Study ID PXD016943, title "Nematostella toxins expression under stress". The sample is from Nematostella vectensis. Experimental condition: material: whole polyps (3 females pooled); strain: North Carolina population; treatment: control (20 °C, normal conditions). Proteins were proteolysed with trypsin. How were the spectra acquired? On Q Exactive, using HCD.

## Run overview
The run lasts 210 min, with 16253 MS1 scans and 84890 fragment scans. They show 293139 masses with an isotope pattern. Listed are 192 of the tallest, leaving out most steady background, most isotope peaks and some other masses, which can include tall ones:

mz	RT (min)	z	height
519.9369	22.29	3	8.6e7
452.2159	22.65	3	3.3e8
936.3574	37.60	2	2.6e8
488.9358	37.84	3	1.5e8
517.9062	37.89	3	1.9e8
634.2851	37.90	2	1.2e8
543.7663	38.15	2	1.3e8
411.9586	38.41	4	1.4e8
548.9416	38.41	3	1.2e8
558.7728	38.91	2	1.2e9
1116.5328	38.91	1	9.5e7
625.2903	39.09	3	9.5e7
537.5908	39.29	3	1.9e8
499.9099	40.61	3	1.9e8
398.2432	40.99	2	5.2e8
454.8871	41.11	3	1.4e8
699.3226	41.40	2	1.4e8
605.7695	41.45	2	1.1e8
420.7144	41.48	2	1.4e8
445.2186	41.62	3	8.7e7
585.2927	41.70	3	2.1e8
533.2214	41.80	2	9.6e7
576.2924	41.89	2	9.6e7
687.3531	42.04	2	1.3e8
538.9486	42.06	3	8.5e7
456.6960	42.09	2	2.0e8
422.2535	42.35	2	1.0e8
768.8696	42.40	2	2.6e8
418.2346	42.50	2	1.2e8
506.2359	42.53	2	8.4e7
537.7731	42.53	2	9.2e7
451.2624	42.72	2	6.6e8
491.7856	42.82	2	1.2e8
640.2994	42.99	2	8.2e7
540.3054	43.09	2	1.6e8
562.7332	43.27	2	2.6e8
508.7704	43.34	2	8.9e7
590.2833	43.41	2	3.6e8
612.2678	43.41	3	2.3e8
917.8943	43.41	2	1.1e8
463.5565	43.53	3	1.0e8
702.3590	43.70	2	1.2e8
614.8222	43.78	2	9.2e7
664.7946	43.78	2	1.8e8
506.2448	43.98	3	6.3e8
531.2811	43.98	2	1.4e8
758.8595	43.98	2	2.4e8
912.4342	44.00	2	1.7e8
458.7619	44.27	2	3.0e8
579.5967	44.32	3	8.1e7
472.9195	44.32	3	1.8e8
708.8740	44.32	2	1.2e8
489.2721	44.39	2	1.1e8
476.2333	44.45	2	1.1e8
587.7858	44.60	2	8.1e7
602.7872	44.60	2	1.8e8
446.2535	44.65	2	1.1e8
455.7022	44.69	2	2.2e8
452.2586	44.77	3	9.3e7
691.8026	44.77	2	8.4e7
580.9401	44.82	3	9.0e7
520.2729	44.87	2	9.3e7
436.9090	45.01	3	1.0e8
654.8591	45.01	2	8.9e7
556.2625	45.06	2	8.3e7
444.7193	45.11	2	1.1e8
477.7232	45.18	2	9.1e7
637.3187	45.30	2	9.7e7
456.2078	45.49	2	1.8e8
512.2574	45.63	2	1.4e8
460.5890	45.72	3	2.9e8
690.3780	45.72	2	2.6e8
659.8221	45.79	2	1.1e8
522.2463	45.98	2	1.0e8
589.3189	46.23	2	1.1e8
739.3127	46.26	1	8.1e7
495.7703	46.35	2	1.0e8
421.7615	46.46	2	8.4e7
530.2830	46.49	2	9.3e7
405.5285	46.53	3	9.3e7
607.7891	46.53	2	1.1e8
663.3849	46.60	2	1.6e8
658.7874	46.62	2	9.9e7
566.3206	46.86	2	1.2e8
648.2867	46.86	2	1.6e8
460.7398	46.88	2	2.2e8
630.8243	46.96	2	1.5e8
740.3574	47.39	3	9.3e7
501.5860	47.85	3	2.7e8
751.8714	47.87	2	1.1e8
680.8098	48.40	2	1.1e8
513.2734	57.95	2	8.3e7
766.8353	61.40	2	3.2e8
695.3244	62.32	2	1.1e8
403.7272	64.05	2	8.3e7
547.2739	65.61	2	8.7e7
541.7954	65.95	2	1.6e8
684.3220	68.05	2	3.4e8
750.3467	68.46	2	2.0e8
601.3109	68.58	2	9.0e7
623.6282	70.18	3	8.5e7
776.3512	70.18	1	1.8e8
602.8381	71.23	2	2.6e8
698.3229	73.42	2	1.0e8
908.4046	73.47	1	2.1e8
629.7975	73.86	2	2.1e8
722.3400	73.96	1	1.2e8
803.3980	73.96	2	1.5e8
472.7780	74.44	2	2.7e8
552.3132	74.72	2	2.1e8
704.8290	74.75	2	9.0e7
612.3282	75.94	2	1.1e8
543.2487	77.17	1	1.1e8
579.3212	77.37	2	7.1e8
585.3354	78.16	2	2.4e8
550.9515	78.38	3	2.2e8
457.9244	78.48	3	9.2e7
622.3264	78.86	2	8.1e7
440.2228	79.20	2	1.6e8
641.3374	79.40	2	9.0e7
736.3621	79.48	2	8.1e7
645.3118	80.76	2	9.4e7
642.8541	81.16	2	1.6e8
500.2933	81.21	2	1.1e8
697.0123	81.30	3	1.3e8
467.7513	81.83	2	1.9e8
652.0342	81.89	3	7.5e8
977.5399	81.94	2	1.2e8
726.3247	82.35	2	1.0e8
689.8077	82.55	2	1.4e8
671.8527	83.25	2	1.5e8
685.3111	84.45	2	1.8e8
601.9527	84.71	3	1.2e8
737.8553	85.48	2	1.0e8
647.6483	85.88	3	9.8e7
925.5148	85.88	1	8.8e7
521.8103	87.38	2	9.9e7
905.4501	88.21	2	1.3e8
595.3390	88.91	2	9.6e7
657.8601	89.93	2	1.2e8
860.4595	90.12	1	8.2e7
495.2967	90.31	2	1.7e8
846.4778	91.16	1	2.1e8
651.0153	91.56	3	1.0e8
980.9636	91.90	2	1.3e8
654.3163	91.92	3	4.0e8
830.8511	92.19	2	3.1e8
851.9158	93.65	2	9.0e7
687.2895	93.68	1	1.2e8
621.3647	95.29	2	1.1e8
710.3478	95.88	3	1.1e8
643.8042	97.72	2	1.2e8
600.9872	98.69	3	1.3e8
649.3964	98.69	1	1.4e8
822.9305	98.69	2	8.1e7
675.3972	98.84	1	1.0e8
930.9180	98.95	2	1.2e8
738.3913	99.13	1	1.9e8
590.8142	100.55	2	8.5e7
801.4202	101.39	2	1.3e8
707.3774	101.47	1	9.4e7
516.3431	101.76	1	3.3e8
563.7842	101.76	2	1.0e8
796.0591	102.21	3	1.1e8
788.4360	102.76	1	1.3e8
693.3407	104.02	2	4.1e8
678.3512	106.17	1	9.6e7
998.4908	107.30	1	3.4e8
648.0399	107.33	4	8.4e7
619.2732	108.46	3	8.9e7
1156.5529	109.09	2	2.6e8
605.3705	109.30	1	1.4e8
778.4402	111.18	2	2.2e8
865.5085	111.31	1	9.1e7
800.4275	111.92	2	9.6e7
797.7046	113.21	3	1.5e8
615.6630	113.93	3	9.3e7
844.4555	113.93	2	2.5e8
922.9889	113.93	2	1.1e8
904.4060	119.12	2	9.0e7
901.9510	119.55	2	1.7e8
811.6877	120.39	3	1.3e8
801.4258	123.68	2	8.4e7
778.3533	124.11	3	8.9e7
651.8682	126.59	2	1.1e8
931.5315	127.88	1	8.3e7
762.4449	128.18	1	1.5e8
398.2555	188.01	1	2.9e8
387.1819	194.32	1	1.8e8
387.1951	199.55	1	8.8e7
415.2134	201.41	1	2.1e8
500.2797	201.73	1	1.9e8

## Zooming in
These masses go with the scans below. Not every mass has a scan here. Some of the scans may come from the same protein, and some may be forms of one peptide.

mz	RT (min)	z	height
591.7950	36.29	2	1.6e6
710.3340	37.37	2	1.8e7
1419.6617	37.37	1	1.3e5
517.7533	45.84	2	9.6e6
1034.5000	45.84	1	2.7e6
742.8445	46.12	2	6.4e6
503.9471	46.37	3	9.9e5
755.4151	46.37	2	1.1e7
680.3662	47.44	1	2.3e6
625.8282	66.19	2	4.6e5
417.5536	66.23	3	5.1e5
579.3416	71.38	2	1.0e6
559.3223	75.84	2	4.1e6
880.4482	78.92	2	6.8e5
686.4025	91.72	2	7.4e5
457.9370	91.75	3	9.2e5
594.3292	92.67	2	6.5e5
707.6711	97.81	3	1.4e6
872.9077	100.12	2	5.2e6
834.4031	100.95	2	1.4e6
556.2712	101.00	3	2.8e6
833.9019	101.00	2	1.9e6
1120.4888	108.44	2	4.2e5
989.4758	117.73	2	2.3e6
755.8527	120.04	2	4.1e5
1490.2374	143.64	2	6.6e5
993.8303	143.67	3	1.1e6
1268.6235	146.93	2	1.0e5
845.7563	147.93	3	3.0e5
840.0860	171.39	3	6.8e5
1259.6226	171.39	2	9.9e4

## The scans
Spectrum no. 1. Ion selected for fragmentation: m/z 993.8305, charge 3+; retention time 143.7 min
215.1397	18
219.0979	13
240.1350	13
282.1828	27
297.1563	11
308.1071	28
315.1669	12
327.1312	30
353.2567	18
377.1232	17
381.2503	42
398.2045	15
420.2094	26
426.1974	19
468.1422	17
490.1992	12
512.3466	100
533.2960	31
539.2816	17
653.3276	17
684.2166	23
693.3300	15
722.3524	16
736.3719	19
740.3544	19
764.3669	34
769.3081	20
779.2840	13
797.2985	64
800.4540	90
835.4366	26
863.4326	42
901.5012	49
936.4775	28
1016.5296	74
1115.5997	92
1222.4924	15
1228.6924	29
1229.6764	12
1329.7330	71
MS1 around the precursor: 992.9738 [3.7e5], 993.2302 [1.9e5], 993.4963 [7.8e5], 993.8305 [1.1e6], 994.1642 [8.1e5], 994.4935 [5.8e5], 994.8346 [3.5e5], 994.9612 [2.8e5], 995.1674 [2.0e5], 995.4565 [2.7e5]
Fragment assignments: 215.1397 is internal-IT, 308.1071 is b2, 315.1669 is y3-18, 327.1312 is internal-PND, 381.2503 is internal-PGIL, 420.2094 is y4, 426.1974 is internal-PNDV, 468.1422 is b3, 490.1992 is internal-C[+57.0215]SEL, 533.2960 is y5, 539.2816 is internal-PNDVL, 653.3276 is internal-PNDVLN, 684.2166 is b5, 769.3081 is a6, 779.2840 is b6-18, 797.2985 is b6, 800.4540 is y8, 901.5012 is y9, 1016.5296 is y10, 1115.5997 is y11, 1222.4924 is b10, 1228.6924 is y12, 1329.7330 is y13
Best candidate: FC[+57.0215]C[+57.0215]SELPNDVLNSITIVDTPGILSGEK via the M+1 peak (prob. 95%)

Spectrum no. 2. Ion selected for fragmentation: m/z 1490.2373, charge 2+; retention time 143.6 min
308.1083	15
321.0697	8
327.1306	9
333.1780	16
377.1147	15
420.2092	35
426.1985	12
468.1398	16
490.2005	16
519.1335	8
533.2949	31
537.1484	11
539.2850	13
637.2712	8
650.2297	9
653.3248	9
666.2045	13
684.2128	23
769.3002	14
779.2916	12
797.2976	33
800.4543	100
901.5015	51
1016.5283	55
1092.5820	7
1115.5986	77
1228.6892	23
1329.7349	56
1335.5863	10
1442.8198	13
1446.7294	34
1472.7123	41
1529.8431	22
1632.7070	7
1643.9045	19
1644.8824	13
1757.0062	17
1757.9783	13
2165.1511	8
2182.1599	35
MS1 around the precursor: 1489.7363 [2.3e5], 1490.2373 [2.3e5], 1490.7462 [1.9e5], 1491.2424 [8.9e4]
Fragment assignments: 308.1083 is b2, 321.0697 is internal-C[+57.0215]C[+57.0215], 327.1306 is internal-PND, 333.1780 is y3, 377.1147 is internal-C[+57.0215]SE, 420.2092 is y4, 426.1985 is internal-PNDV, 468.1398 is b3, 490.2005 is internal-C[+57.0215]SEL, 533.2949 is y5, 537.1484 is internal-C[+57.0215]C[+57.0215]SE, 539.2850 is internal-PNDVL, 653.3248 is internal-PNDVLN, 666.2045 is b5-18, 684.2128 is b5, 769.3002 is a6, 779.2916 is b6-18, 797.2976 is b6, 800.4543 is y8, 901.5015 is y9, 1016.5283 is y10, 1115.5986 is y11, 1228.6892 is y12, 1329.7349 is y13, 1335.5863 is b11, 1442.8198 is y14, 1529.8431 is y15, 1632.7070 is b14-17, 1643.9045 is y16, 2165.1511 is y21-17, 2182.1599 is y21
Best candidate: FC[+57.0215]C[+57.0215]SELPNDVLNSITIVDTPGILSGEK via the M+1 peak (prob. 75%) or FC[+57.0215]C[+57.0215]SELPNDVLN[+0.9840]SITIVDTPGILSGEK (prob. 25%)
The extra dalton could be deamidation or an isotope peak.

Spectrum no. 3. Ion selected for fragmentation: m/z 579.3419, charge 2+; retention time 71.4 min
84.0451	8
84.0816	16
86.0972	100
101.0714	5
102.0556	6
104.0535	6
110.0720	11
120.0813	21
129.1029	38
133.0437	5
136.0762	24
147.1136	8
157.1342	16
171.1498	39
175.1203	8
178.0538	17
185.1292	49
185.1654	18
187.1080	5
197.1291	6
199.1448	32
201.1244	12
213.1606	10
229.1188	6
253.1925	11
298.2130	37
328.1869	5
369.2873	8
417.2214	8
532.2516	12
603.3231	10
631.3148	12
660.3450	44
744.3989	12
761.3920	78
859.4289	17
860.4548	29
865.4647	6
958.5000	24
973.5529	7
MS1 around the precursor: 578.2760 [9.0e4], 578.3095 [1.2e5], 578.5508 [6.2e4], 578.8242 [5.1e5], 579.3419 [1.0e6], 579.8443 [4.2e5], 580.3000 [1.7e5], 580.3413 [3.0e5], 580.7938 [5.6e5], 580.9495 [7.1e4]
Fragment assignments: 86.0972 is imm. L/I, 157.1342 is a2, 175.1203 is y1, 185.1292 is b2, 185.1654 is internal-LV-28, 201.1244 is internal-VT, 213.1606 is internal-LV, 298.2130 is b3, 603.3231 is y7, 660.3450 is y8, 761.3920 is y9, 860.4548 is y10, 973.5529 is y11
Best candidate: LALVTGGGSGIGR (prob. 99%)

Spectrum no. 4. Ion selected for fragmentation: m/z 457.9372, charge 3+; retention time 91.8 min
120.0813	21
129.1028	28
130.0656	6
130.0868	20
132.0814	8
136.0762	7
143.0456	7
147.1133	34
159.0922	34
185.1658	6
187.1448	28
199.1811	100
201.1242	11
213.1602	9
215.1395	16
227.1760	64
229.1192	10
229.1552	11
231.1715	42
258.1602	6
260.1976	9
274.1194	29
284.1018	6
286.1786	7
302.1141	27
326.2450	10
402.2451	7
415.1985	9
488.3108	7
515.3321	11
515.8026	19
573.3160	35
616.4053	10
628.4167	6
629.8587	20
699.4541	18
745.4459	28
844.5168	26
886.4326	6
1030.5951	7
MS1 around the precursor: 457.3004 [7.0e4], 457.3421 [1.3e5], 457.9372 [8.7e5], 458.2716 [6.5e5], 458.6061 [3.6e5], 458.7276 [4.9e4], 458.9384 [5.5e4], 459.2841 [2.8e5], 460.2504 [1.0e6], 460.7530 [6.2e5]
Fragment assignments: 129.1028 is y1-18, 130.0868 is y1-17, 147.1133 is y1, 159.0922 is imm. W, 185.1658 is internal-VI-28, 199.1811 is a2, 201.1242 is internal-ID-28, 213.1602 is internal-VI, 227.1760 is b2, 229.1192 is internal-ID, 260.1976 is y2, 274.1194 is internal-DW-28, 302.1141 is internal-DW, 415.1985 is internal-IDW, 488.3108 is y4, 515.8026 is y8^2, 573.3160 is y9^2, 616.4053 is y5, 629.8587 is y10^2, 745.4459 is y6, 844.5168 is y7, 1030.5951 is y8
Best candidate: IIDWVEKEVIK (prob. 99%)

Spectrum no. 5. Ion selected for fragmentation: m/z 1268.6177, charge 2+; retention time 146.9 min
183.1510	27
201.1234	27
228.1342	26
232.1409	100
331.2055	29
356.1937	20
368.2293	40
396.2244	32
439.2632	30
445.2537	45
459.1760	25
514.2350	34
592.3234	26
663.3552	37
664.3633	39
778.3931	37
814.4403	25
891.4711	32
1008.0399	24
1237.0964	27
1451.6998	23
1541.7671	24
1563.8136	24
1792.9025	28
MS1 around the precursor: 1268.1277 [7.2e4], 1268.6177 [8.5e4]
Fragment assignments: 232.1409 is y2, 331.2055 is y3, 368.2293 is a5, 396.2244 is b5, 445.2537 is y4, 592.3234 is y5, 663.3552 is y6, 664.3633 is y6+i, 778.3931 is y7, 891.4711 is y8, 1792.9025 is y16
Best candidate: AGGPIAEM[+15.9949]LDN[+0.9840]TSQEILDAFNVGR via the M+1 peak (prob. 65%) or AGGPIAEM[+15.9949]LDNTSQ[+0.9840]EILDAFNVGR via the M+1 peak (prob. 20%) or something else (prob. 15%)

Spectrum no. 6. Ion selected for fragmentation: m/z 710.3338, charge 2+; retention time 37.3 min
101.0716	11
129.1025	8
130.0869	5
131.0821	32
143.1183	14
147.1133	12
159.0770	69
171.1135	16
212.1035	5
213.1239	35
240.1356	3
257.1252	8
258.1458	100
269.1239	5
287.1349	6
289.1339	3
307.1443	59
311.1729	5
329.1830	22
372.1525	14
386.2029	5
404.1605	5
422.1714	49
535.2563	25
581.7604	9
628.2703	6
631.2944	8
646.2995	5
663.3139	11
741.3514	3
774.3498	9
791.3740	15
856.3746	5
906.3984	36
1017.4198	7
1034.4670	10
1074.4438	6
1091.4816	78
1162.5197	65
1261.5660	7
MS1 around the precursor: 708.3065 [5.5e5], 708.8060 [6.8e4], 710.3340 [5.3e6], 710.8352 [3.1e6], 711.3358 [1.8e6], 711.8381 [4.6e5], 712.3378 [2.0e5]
Fragment assignments: 101.0716 is imm. Q, 129.1025 is y1-18, 130.0869 is y1-17, 131.0821 is a2, 143.1183 is internal-AV-28, 147.1133 is y1, 159.0770 is b2, 171.1135 is internal-AV, 240.1356 is b3-18, 257.1252 is internal-QQ, 258.1458 is b3, 289.1339 is y2-18, 307.1443 is y2, 311.1729 is b4-18, 329.1830 is b4, 372.1525 is internal-QDQ, 386.2029 is b5, 404.1605 is y3-18, 422.1714 is y3, 535.2563 is y4, 581.7604 is y10^2, 631.2944 is y11^2, 663.3139 is y5, 774.3498 is y6-17, 791.3740 is y6, 906.3984 is y7, 1034.4670 is y8, 1091.4816 is y9, 1162.5197 is y10
Best candidate: SAVAGQDQQIDC[+57.0215]K (prob. 99%)

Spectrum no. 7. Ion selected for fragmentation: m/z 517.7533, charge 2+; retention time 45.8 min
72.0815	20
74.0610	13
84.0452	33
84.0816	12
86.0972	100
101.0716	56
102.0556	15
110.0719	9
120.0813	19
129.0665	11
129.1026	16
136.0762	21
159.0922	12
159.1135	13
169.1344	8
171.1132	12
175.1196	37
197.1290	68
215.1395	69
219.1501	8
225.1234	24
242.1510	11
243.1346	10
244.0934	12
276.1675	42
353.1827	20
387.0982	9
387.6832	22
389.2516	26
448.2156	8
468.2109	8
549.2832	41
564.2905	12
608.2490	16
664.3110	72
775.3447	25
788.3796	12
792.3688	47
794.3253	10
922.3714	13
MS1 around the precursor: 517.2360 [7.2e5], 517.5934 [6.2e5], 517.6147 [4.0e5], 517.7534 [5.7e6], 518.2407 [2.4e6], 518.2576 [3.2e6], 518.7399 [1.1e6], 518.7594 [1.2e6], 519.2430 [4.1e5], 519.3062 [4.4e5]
Fragment assignments: 74.0610 is imm. T, 84.0452 is imm. E-18, 86.0972 is imm. L/I, 101.0716 is imm. Q, 102.0556 is a1, 175.1196 is y1, 215.1395 is a2, 225.1234 is b2-18, 242.1510 is internal-LQ, 243.1346 is b2, 244.0934 is internal-QD, 276.1675 is y2, 353.1827 is b3-18, 387.6832 is y6-18^2, 389.2516 is y3, 468.2109 is b4-18, 549.2832 is y4, 664.3110 is y5, 775.3447 is y6-17, 792.3688 is y6
Best candidate: ELQDC[+57.0215]LTR (prob. 99%)

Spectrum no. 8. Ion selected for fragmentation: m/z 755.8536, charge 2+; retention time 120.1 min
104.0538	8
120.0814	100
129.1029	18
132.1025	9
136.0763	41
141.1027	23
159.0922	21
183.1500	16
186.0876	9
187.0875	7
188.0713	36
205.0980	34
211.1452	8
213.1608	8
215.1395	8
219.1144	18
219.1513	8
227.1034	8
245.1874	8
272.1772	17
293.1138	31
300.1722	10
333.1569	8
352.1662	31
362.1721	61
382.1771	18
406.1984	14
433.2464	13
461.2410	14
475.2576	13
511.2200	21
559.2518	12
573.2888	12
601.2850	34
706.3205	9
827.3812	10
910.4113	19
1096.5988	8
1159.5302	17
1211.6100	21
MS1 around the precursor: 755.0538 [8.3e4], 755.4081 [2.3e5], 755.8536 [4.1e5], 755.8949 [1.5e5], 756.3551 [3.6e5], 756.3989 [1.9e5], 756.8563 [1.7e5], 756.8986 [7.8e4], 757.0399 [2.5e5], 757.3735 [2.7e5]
Fragment assignments: 120.0814 is imm. F, 159.0922 is imm. W, 187.0875 is y1-18, 205.0980 is y1, 333.1569 is internal-FGQ, 352.1662 is y2, 559.2518 is internal-PEFGQ, 573.2888 is a5, 601.2850 is b5, 706.3205 is internal-PEFGQF, 827.3812 is b7, 910.4113 is y7, 1159.5302 is b10
Best candidate: KEDEVPEFGQFW (prob. 80%) or something else (prob. 20%)

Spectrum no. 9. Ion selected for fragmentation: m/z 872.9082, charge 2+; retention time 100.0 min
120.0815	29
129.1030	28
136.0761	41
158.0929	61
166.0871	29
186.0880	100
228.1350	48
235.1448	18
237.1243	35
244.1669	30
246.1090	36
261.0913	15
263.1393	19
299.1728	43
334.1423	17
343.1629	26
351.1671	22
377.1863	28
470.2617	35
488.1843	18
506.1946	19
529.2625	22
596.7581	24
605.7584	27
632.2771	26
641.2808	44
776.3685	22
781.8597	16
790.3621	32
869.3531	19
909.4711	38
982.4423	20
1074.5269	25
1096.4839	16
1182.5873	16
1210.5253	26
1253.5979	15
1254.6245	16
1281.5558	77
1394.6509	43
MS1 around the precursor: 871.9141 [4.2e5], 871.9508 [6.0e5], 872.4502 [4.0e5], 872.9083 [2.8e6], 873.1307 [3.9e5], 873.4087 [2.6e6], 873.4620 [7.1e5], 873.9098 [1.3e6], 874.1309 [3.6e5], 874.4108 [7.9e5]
Fragment assignments: 120.0815 is imm. F, 158.0929 is internal-NA-28, 166.0871 is y1, 186.0880 is internal-NA, 228.1350 is internal-LN, 237.1243 is y2, 246.1090 is b3, 261.0913 is internal-ME, 299.1728 is internal-NAL, 334.1423 is y3-17, 351.1671 is y3, 488.1843 is b5-18, 506.1946 is b5, 596.7581 is b11-18^2, 605.7584 is b11^2, 632.2771 is b12-18^2, 641.2808 is b12^2, 781.8597 is b15-17^2, 790.3621 is b15^2, 869.3531 is b8, 982.4423 is b9, 1096.4839 is b10, 1210.5253 is b11, 1281.5558 is b12, 1394.6509 is b13
Best candidate: SGTMEPHELNNALNAF (prob. 99%)

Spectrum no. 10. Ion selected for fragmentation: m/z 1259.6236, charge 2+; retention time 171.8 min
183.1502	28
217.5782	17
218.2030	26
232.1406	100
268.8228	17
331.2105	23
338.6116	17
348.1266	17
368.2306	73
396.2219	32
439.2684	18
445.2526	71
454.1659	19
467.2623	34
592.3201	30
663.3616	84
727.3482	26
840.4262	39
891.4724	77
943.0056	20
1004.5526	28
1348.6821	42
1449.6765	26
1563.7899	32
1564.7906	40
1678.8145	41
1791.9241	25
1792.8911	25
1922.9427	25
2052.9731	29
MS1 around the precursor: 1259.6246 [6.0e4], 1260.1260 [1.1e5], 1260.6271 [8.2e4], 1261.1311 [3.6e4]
Fragment assignments: 232.1406 is y2, 331.2105 is y3, 368.2306 is a5, 396.2219 is b5, 439.2684 is a6, 445.2526 is y4, 467.2623 is b6, 592.3201 is y5, 663.3616 is y6, 727.3482 is b8, 840.4262 is b9, 891.4724 is y8, 1004.5526 is y9, 1348.6821 is y12, 1563.7899 is y14, 1564.7906 is y14+i, 1678.8145 is y15, 1922.9427 is y17
Best candidate: AGGPIAEMLDNTSQEILDAFNVGR (prob. 99%)

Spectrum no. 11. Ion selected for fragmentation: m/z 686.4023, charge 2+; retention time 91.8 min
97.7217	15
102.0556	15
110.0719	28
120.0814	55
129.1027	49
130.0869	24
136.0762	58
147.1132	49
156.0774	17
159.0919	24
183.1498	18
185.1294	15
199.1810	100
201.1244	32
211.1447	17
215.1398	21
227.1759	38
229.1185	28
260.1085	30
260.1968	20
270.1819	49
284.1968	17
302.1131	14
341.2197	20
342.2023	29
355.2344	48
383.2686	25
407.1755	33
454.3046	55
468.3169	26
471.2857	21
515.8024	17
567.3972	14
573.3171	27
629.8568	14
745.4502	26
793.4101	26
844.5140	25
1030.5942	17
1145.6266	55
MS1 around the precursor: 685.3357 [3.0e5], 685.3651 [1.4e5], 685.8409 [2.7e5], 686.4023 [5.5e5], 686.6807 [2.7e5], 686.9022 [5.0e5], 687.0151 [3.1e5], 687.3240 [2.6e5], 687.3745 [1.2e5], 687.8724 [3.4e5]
The same neutral mass as scan 4, at another charge and at about the same time. Recurring here: that scan's y1, y2, y6, y7, y8, y8^2, y9^2 and y10^2.
Fragment assignments: 102.0556 is imm. E, 129.1027 is y1-18, 130.0869 is y1-17, 147.1132 is y1, 159.0919 is imm. W, 199.1810 is a2, 201.1244 is internal-ID-28, 227.1759 is b2, 229.1185 is internal-ID, 260.1968 is y2, 302.1131 is internal-DW, 342.2023 is b3, 471.2857 is y4-17, 515.8024 is y8^2, 573.3171 is y9^2, 629.8568 is y10^2, 745.4502 is y6, 844.5140 is y7, 1030.5942 is y8, 1145.6266 is y9
Best candidate: IIDWVEKEVIK (prob. 99%)

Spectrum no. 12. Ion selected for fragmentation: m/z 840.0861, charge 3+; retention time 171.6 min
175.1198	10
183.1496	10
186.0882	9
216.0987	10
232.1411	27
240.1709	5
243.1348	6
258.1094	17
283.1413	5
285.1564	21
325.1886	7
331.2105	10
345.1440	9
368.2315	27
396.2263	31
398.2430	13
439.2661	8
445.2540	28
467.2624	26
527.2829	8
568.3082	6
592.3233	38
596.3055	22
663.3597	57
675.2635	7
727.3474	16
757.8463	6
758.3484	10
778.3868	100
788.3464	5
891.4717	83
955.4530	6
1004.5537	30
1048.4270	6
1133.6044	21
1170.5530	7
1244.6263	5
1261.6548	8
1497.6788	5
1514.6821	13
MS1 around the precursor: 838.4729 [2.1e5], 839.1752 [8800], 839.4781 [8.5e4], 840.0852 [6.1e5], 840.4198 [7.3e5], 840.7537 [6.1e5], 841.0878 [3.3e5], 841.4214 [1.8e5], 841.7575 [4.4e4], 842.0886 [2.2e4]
The same neutral mass as scan 10, in a different charge state and at about the same time. Recurring here: scan 10's b8, y2, y3, y4, y5, y6, y8 and y9.
Fragment assignments: 175.1198 is y1, 186.0882 is b3, 216.0987 is internal-NT, 232.1411 is y2, 243.1348 is internal-EI, 258.1094 is internal-QE, 283.1413 is b4, 325.1886 is internal-GGPI, 331.2105 is y3, 345.1440 is internal-SQE, 368.2315 is a5, 396.2263 is b5, 439.2661 is a6, 445.2540 is y4, 467.2624 is b6, 568.3082 is a7, 592.3233 is y5, 596.3055 is b7, 663.3597 is y6, 727.3474 is b8, 778.3868 is y7, 891.4717 is y8, 955.4530 is b10, 1004.5537 is y9, 1133.6044 is y10, 1170.5530 is b12, 1244.6263 is y11-17, 1261.6548 is y11, 1514.6821 is b15
Best candidate: AGGPIAEMLDNTSQEILDAFNVGR (prob. 99%)

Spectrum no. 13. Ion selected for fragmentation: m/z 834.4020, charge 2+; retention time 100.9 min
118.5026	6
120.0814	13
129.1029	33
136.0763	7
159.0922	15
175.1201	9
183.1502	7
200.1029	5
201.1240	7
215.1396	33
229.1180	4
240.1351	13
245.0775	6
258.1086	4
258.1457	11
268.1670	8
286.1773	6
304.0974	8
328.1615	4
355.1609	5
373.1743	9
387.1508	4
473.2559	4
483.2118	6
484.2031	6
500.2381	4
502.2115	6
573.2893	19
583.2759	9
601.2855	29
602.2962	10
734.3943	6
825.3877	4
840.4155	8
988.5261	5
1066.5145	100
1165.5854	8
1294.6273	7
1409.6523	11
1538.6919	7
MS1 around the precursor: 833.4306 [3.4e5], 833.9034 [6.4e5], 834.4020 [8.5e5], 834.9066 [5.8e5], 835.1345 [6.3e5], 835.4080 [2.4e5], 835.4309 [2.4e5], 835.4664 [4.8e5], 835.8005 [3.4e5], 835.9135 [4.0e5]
Fragment assignments: 120.0814 is imm. F, 159.0922 is imm. W, 175.1201 is y1, 201.1240 is internal-EV-28, 229.1180 is internal-EV, 240.1351 is b2-18, 245.0775 is internal-ED, 258.1457 is b2, 355.1609 is b3-18, 373.1743 is b3, 484.2031 is b4-18, 502.2115 is b4, 573.2893 is a5, 583.2759 is b5-18, 601.2855 is b5, 825.3877 is parent-17^2, 840.4155 is y6, 1066.5145 is y8, 1165.5854 is y9, 1294.6273 is y10, 1409.6523 is y11, 1538.6919 is y12
Best candidate: KEDEVPEFGQFWR via the M+1 peak (prob. 99%)

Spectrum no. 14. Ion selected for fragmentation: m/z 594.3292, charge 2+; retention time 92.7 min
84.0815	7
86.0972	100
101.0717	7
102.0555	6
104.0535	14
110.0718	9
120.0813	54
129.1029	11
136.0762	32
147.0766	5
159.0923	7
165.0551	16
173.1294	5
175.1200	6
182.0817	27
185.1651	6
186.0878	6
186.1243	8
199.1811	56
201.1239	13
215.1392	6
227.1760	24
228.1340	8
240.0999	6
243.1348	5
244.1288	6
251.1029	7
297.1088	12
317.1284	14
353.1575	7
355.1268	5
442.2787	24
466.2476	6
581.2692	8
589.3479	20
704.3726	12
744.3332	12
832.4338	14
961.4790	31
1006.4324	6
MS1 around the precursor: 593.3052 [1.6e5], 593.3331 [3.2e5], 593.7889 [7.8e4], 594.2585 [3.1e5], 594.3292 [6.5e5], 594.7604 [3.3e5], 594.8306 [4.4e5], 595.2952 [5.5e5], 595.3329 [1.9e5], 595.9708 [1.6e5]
Fragment assignments: 86.0972 is imm. L/I, 101.0717 is imm. Q, 102.0555 is imm. E, 120.0813 is imm. F, 175.1200 is y1, 199.1811 is a2, 215.1392 is internal-LE-28, 227.1760 is b2, 243.1348 is internal-LE, 442.2787 is y4, 589.3479 is y5, 704.3726 is y6, 832.4338 is y7, 961.4790 is y8
Best candidate: LLEQDFPGIR (prob. 99%)

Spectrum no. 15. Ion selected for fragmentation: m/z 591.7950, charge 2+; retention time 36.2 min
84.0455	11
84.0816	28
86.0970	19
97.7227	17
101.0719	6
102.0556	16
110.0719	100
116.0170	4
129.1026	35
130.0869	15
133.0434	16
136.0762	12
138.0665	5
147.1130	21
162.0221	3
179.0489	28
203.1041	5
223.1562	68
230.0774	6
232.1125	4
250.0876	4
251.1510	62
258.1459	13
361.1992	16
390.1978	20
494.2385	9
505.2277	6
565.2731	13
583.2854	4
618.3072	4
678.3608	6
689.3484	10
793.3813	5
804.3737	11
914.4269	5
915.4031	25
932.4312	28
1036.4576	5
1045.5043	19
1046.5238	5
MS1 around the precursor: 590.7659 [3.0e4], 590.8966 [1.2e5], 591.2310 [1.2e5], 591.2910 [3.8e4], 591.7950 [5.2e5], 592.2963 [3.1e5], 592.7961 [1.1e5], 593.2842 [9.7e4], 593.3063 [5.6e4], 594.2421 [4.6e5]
Fragment assignments: 84.0455 is imm. E-18, 84.0816 is imm. K-17, 86.0970 is imm. L/I, 101.0719 is imm. Q, 102.0556 is imm. E, 110.0719 is imm. H, 129.1026 is y1-18, 130.0869 is y1-17, 147.1130 is y1, 223.1562 is a2, 230.0774 is internal-DN, 251.1510 is b2, 258.1459 is y2-18, 361.1992 is b3-18, 390.1978 is y3, 494.2385 is b4, 505.2277 is y4, 565.2731 is b5, 583.2854 is parent-17^2, 618.3072 is y5, 678.3608 is b6, 689.3484 is y6, 793.3813 is b7, 804.3737 is y7, 914.4269 is y8-18, 915.4031 is y8-17, 932.4312 is y8, 1036.4576 is b9, 1045.5043 is y9
Best candidate: HLQDAIDNEK (prob. 99%)

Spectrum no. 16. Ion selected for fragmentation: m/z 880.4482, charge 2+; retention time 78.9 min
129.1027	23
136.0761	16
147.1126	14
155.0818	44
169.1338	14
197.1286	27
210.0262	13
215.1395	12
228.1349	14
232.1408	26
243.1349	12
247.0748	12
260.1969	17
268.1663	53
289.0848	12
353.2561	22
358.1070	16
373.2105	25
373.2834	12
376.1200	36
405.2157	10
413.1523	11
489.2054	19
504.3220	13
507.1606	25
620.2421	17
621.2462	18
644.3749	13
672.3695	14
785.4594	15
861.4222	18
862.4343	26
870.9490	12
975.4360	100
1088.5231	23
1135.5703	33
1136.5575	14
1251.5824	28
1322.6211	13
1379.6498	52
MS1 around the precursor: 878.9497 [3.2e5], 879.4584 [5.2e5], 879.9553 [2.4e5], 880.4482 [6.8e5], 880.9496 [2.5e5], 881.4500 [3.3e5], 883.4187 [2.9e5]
Fragment assignments: 136.0761 is imm. Y, 155.0818 is b2, 232.1408 is y2, 268.1663 is b3, 405.2157 is internal-IGAY, 644.3749 is a7, 672.3695 is b7, 785.4594 is b8, 975.4360 is y8, 1088.5231 is y9, 1251.5824 is y10, 1322.6211 is y11, 1379.6498 is y12
Best candidate: GPLIGAYIPQC[+57.0215]DKDGR (prob. 99%)

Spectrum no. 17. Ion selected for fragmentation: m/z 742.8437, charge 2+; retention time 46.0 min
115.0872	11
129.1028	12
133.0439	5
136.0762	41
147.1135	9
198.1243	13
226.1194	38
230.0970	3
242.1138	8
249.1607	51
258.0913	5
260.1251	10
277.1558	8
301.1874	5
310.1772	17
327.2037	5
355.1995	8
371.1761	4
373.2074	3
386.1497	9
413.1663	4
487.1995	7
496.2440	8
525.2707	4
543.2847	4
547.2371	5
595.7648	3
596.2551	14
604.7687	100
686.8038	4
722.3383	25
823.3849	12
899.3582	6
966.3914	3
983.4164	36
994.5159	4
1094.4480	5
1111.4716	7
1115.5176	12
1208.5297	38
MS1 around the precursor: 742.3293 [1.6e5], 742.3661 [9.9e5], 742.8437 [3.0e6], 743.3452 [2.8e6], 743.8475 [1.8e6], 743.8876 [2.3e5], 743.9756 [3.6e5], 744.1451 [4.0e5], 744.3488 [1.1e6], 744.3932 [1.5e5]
Fragment assignments: 129.1028 is y1-18, 133.0439 is imm. C(cam), 136.0762 is imm. Y, 147.1135 is y1, 198.1243 is internal-PQ-28, 226.1194 is internal-PQ, 249.1607 is a2, 277.1558 is b2, 310.1772 is y2, 386.1497 is internal-PQC[+57.0215], 413.1663 is internal-PEGE, 487.1995 is internal-PQC[+57.0215]T, 496.2440 is y4, 547.2371 is y9-18^2, 595.7648 is y10-18^2, 596.2551 is y10-17^2, 604.7687 is y10^2, 722.3383 is y6, 823.3849 is y7, 966.3914 is y8-17, 983.4164 is y8, 1094.4480 is y9-17, 1111.4716 is y9, 1208.5297 is y10
Best candidate: YIPQC[+57.0215]TPEGEYK (prob. 99%)

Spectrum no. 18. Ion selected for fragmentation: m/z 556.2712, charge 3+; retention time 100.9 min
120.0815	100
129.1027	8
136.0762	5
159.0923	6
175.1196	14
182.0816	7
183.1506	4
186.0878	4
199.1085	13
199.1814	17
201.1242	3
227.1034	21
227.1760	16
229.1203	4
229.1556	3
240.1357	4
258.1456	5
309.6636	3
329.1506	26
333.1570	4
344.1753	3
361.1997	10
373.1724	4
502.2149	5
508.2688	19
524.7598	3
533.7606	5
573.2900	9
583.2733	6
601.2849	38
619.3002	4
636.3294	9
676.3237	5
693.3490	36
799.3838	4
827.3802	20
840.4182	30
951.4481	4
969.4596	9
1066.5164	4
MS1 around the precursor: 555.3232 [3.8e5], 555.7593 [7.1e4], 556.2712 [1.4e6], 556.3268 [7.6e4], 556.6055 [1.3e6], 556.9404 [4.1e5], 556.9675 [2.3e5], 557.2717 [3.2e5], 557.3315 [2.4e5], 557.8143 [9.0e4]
Fragment assignments: 120.0815 is imm. F, 159.0923 is imm. W, 175.1196 is y1, 186.0878 is internal-GQ, 199.1085 is internal-PE-28, 201.1242 is internal-EV-28, 227.1034 is internal-PE, 229.1203 is internal-EV, 240.1357 is b2-18, 258.1456 is b2, 333.1570 is internal-FGQ, 344.1753 is y2-17, 361.1997 is y2, 373.1724 is b3, 502.2149 is b4, 508.2688 is y3, 524.7598 is y8-18^2, 533.7606 is y8^2, 573.2900 is a5, 583.2733 is b5-18, 601.2849 is b5, 619.3002 is y4-17, 636.3294 is y4, 676.3237 is y5-17, 693.3490 is y5, 799.3838 is a7, 827.3802 is b7, 840.4182 is y6, 951.4481 is y7-18, 969.4596 is y7, 1066.5164 is y8
Best candidate: KEDEVPEFGQFWR (prob. 99%)

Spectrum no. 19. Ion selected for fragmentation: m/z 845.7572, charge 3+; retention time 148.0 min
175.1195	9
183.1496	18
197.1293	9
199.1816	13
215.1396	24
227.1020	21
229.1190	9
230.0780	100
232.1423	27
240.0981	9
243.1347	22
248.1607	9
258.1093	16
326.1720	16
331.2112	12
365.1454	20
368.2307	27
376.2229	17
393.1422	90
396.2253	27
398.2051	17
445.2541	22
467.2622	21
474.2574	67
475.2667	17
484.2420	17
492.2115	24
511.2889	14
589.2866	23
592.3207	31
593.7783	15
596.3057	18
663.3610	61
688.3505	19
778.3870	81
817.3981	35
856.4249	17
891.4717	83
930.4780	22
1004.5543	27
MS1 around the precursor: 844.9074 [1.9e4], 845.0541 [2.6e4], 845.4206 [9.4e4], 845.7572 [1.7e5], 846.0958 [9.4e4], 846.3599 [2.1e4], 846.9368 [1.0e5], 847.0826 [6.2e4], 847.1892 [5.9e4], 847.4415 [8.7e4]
Fragment assignments: 175.1195 is y1, 232.1423 is y2, 331.2112 is y3, 368.2307 is a5, 396.2253 is b5, 445.2541 is y4, 467.2622 is b6, 592.3207 is y5, 596.3057 is b7, 663.3610 is y6, 778.3870 is y7, 856.4249 is b9, 891.4717 is y8, 1004.5543 is y9
Best candidate: AGGPIAEM[+15.9949]LDNTSQEILDAFNVGR via the M+1 peak (prob. 98%)

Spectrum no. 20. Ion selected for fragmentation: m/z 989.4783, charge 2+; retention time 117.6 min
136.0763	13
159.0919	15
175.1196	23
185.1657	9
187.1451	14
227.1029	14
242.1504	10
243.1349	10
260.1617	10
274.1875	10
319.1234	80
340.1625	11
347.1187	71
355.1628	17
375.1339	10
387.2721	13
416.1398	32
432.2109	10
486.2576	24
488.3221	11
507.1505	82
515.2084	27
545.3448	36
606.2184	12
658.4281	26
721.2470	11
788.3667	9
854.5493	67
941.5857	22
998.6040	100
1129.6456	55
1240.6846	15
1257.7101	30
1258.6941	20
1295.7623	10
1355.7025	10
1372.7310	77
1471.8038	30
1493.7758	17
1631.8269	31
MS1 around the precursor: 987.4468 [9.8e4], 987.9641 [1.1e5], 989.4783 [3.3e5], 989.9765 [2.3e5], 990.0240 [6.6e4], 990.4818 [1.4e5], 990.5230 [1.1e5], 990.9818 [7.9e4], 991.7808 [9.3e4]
Fragment assignments: 159.0919 is imm. W, 175.1196 is y1, 274.1875 is y2, 319.1234 is a2, 347.1187 is b2, 375.1339 is internal-C[+57.0215]VD, 387.2721 is y3, 488.3221 is y4, 507.1505 is b3, 545.3448 is y5, 606.2184 is b4, 658.4281 is y6, 721.2470 is b5, 854.5493 is y8, 941.5857 is y9, 998.6040 is y10, 1129.6456 is y11, 1240.6846 is y12-17, 1257.7101 is y12, 1355.7025 is y13-17, 1372.7310 is y13, 1471.8038 is y14, 1631.8269 is y15
Best candidate: C[+57.0215]WC[+57.0215]VDQMGSPVLGTIVR (prob. 99%)

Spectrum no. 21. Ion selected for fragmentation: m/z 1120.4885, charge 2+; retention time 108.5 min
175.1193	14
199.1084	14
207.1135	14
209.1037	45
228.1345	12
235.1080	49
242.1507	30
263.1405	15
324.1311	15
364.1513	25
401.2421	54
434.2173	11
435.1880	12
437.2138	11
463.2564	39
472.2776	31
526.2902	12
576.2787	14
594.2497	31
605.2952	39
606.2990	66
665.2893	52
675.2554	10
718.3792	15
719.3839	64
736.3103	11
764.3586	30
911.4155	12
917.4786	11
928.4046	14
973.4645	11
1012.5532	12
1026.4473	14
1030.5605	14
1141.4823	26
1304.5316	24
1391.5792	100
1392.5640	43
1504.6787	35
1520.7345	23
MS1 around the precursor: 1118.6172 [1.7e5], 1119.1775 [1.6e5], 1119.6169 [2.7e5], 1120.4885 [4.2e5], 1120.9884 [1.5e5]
Fragment assignments: 175.1193 is y1, 207.1135 is a2, 228.1345 is internal-IN, 235.1080 is b2, 434.2173 is y3, 576.2787 is b5, 594.2497 is y4, 665.2893 is y5, 736.3103 is b6, 764.3586 is y6, 911.4155 is y7, 1026.4473 is y8, 1141.4823 is y9, 1304.5316 is y10, 1391.5792 is y11, 1504.6787 is y12
Best candidate: YAINNC[+57.0215]ISYDDFVAC[+57.0215]C[+57.0215]VR (prob. 99%)

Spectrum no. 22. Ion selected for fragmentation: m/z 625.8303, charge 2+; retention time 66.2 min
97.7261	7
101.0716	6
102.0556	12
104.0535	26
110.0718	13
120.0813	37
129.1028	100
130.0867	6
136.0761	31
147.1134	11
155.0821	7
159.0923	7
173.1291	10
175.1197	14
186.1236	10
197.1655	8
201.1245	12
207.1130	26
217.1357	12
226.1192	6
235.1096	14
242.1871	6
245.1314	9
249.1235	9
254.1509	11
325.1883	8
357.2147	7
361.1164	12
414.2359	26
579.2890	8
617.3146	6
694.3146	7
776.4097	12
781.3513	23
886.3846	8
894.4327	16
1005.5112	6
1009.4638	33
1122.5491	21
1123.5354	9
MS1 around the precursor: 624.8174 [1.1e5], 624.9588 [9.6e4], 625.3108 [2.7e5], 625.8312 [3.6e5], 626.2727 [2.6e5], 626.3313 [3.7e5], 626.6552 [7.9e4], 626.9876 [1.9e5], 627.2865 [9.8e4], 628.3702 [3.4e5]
Fragment assignments: 101.0716 is imm. Q, 102.0556 is imm. E, 120.0813 is imm. F, 175.1197 is y1, 242.1871 is b2, 357.2147 is b3, 579.2890 is y4, 617.3146 is parent-17^2, 694.3146 is y5, 781.3513 is y6, 894.4327 is y7, 1009.4638 is y8, 1122.5491 is y9
Best candidate: KLDISDEFQR (prob. 99%)

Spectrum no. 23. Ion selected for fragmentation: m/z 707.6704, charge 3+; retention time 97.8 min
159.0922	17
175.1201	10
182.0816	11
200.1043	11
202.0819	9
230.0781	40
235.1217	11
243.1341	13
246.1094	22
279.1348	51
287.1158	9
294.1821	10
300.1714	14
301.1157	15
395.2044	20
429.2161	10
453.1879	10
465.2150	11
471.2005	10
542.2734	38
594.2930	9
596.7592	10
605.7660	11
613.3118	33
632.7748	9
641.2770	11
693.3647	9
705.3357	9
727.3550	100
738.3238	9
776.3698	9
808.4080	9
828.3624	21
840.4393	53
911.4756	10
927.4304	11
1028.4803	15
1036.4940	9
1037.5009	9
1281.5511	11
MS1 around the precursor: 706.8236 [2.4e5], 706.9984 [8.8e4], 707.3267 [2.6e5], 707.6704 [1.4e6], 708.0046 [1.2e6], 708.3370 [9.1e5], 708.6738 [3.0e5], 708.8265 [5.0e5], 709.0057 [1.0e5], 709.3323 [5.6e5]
Relative to scan 9, the neutral mass is about 376.19 Da heavier. Recurring here: scan 9's b3, b11^2, b12 and b12^2. Shifted by that mass: that scan's y1 to 542.2734 (y4 here), y2 to 613.3118 (y5 here), y3 to 727.3550 (y6 here).
Fragment assignments: 175.1201 is y1, 235.1217 is internal-PH, 243.1341 is internal-EL, 246.1094 is b3, 395.2044 is y3, 542.2734 is y4, 596.7592 is b11-18^2, 605.7660 is b11^2, 613.3118 is y5, 632.7748 is b12-17^2, 641.2770 is b12^2, 705.3357 is internal-PHELNN, 727.3550 is y6, 808.4080 is y14^2, 840.4393 is y7, 911.4756 is y8, 1281.5511 is b12
Best candidate: SGTMEPHELNNALNAFGYR (prob. 99%)

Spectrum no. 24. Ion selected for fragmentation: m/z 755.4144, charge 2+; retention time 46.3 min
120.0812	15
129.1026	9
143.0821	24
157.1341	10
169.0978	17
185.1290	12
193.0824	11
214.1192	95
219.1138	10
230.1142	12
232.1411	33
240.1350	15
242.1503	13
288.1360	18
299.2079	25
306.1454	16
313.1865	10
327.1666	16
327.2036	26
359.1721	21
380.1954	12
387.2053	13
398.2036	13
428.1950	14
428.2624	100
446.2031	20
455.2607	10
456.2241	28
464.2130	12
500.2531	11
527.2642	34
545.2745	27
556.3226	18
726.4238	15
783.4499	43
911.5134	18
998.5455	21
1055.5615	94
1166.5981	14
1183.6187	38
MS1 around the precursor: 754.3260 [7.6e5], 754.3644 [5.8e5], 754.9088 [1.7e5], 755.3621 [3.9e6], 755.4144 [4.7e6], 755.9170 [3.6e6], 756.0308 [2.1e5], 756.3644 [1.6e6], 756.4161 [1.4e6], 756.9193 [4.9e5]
Fragment assignments: 143.0821 is b2, 157.1341 is internal-AL-28, 185.1290 is internal-AL, 214.1192 is b3, 232.1411 is y2, 242.1503 is internal-LQ, 299.2079 is a4, 313.1865 is internal-ALQ, 327.2036 is b4, 428.2624 is y4, 455.2607 is b5, 556.3226 is y5, 726.4238 is y7, 783.4499 is y8, 911.5134 is y9, 998.5455 is y10, 1055.5615 is y11, 1166.5981 is y12-17, 1183.6187 is y12
Best candidate: AAALQGSQGGLQPVGR (prob. 99%)

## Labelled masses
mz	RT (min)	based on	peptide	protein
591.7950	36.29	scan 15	HLQDAIDNEK	ATP synthase subunit b (A7RXX3)
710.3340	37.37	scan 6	SAVAGQDQQIDC[+57.0215]K	EF-hand domain-containing protein (A7RI54)
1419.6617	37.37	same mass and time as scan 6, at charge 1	SAVAGQDQQIDC[+57.0215]K	EF-hand domain-containing protein (A7RI54)
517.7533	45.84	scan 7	ELQDC[+57.0215]LTR	EF-hand domain-containing protein (A7RI54)
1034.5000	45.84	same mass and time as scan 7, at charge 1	ELQDC[+57.0215]LTR	EF-hand domain-containing protein (A7RI54)
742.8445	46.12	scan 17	YIPQC[+57.0215]TPEGEYK	Thyroglobulin type-1 domain-containing protein (A7SB04)
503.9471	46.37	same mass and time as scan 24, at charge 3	AAALQGSQGGLQPVGR	Thyroglobulin type-1 domain-containing protein (A7SB04)
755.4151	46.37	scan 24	AAALQGSQGGLQPVGR	Thyroglobulin type-1 domain-containing protein (A7SB04)
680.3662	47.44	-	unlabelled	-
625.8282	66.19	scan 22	KLDISDEFQR	Uncharacterized protein (A7RGP8)
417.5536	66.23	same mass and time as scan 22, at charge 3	KLDISDEFQR	Uncharacterized protein (A7RGP8)
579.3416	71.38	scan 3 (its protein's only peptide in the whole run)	LALVTGGGSGIGR	(3R)-3-hydroxyacyl-CoA dehydrogenase (A7RXH2) (rests on one peptide)
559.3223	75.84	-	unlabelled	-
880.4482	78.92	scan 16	GPLIGAYIPQC[+57.0215]DKDGR	Thyroglobulin type-1 domain-containing protein (A7SB04)
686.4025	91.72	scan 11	IIDWVEKEVIK	ATP synthase subunit b (A7RXX3)
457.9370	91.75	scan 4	IIDWVEKEVIK	ATP synthase subunit b (A7RXX3)
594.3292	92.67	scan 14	LLEQDFPGIR	Uncharacterized protein (A7RGP8)
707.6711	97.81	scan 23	SGTMEPHELNNALNAFGYR	EF-hand domain-containing protein (A7RI54)
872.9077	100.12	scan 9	SGTMEPHELNNALNAF	EF-hand domain-containing protein (A7RI54)
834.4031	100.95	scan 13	KEDEVPEFGQFWR via the M+1 peak	ATP synthase subunit b (A7RXX3)
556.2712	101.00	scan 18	KEDEVPEFGQFWR	ATP synthase subunit b (A7RXX3)
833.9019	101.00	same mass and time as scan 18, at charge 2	KEDEVPEFGQFWR	ATP synthase subunit b (A7RXX3)
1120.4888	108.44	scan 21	YAINNC[+57.0215]ISYDDFVAC[+57.0215]C[+57.0215]VR	EF-hand domain-containing protein (A7RI54)
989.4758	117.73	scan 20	C[+57.0215]WC[+57.0215]VDQMGSPVLGTIVR	Thyroglobulin type-1 domain-containing protein (A7SB04)
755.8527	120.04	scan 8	KEDEVPEFGQFW (uncertain)	ATP synthase subunit b (A7RXX3), if the peptide is right
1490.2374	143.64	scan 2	FC[+57.0215]C[+57.0215]SELPNDVLNSITIVDTPGILSGEK via the M+1 peak (uncertain)	Uncharacterized protein (A7RGP8)
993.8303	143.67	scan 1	FC[+57.0215]C[+57.0215]SELPNDVLNSITIVDTPGILSGEK via the M+1 peak	Uncharacterized protein (A7RGP8)
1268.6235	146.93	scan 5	AGGPIAEM[+15.9949]LDN[+0.9840]TSQEILDAFNVGR via the M+1 peak (uncertain)	ATP synthase subunit b (A7RXX3)
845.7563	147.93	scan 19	AGGPIAEM[+15.9949]LDNTSQEILDAFNVGR via the M+1 peak	ATP synthase subunit b (A7RXX3)
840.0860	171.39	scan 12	AGGPIAEMLDNTSQEILDAFNVGR	ATP synthase subunit b (A7RXX3)
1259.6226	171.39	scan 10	AGGPIAEMLDNTSQEILDAFNVGR	ATP synthase subunit b (A7RXX3)

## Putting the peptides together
- Scans 1, 2, 14 and 22: 3 peptides of Uncharacterized protein (NEMVEDRAFT_v1g158412, A7RGP8). These scans cover residues 78-87, 136-162 and 193-202 of its 546 residues.
- Scans 4, 5, 10, 11, 12, 13, 15, 18 and 19: 4 peptides of ATP synthase subunit b (NEMVEDRAFT_v1g203782, A7RXX3). These scans cover residues 41-53, 108-131, 137-146 and 207-217 of its 240 residues. Scan 8 may belong here too.
- Scans 6, 7, 9, 21 and 23: 5 peptides of EF-hand domain-containing protein (NEMVEDRAFT_v1g81972, A7RI54). These scans cover residues 9-29, 86-104 and 117-134 of its 161 residues.
- Scans 16, 17, 20 and 24: 4 peptides of Thyroglobulin type-1 domain-containing protein (NEMVEDRAFT_v1g111823, A7SB04). These scans cover residues 7-18, 29-45, 66-81 and 143-158 of its 175 residues.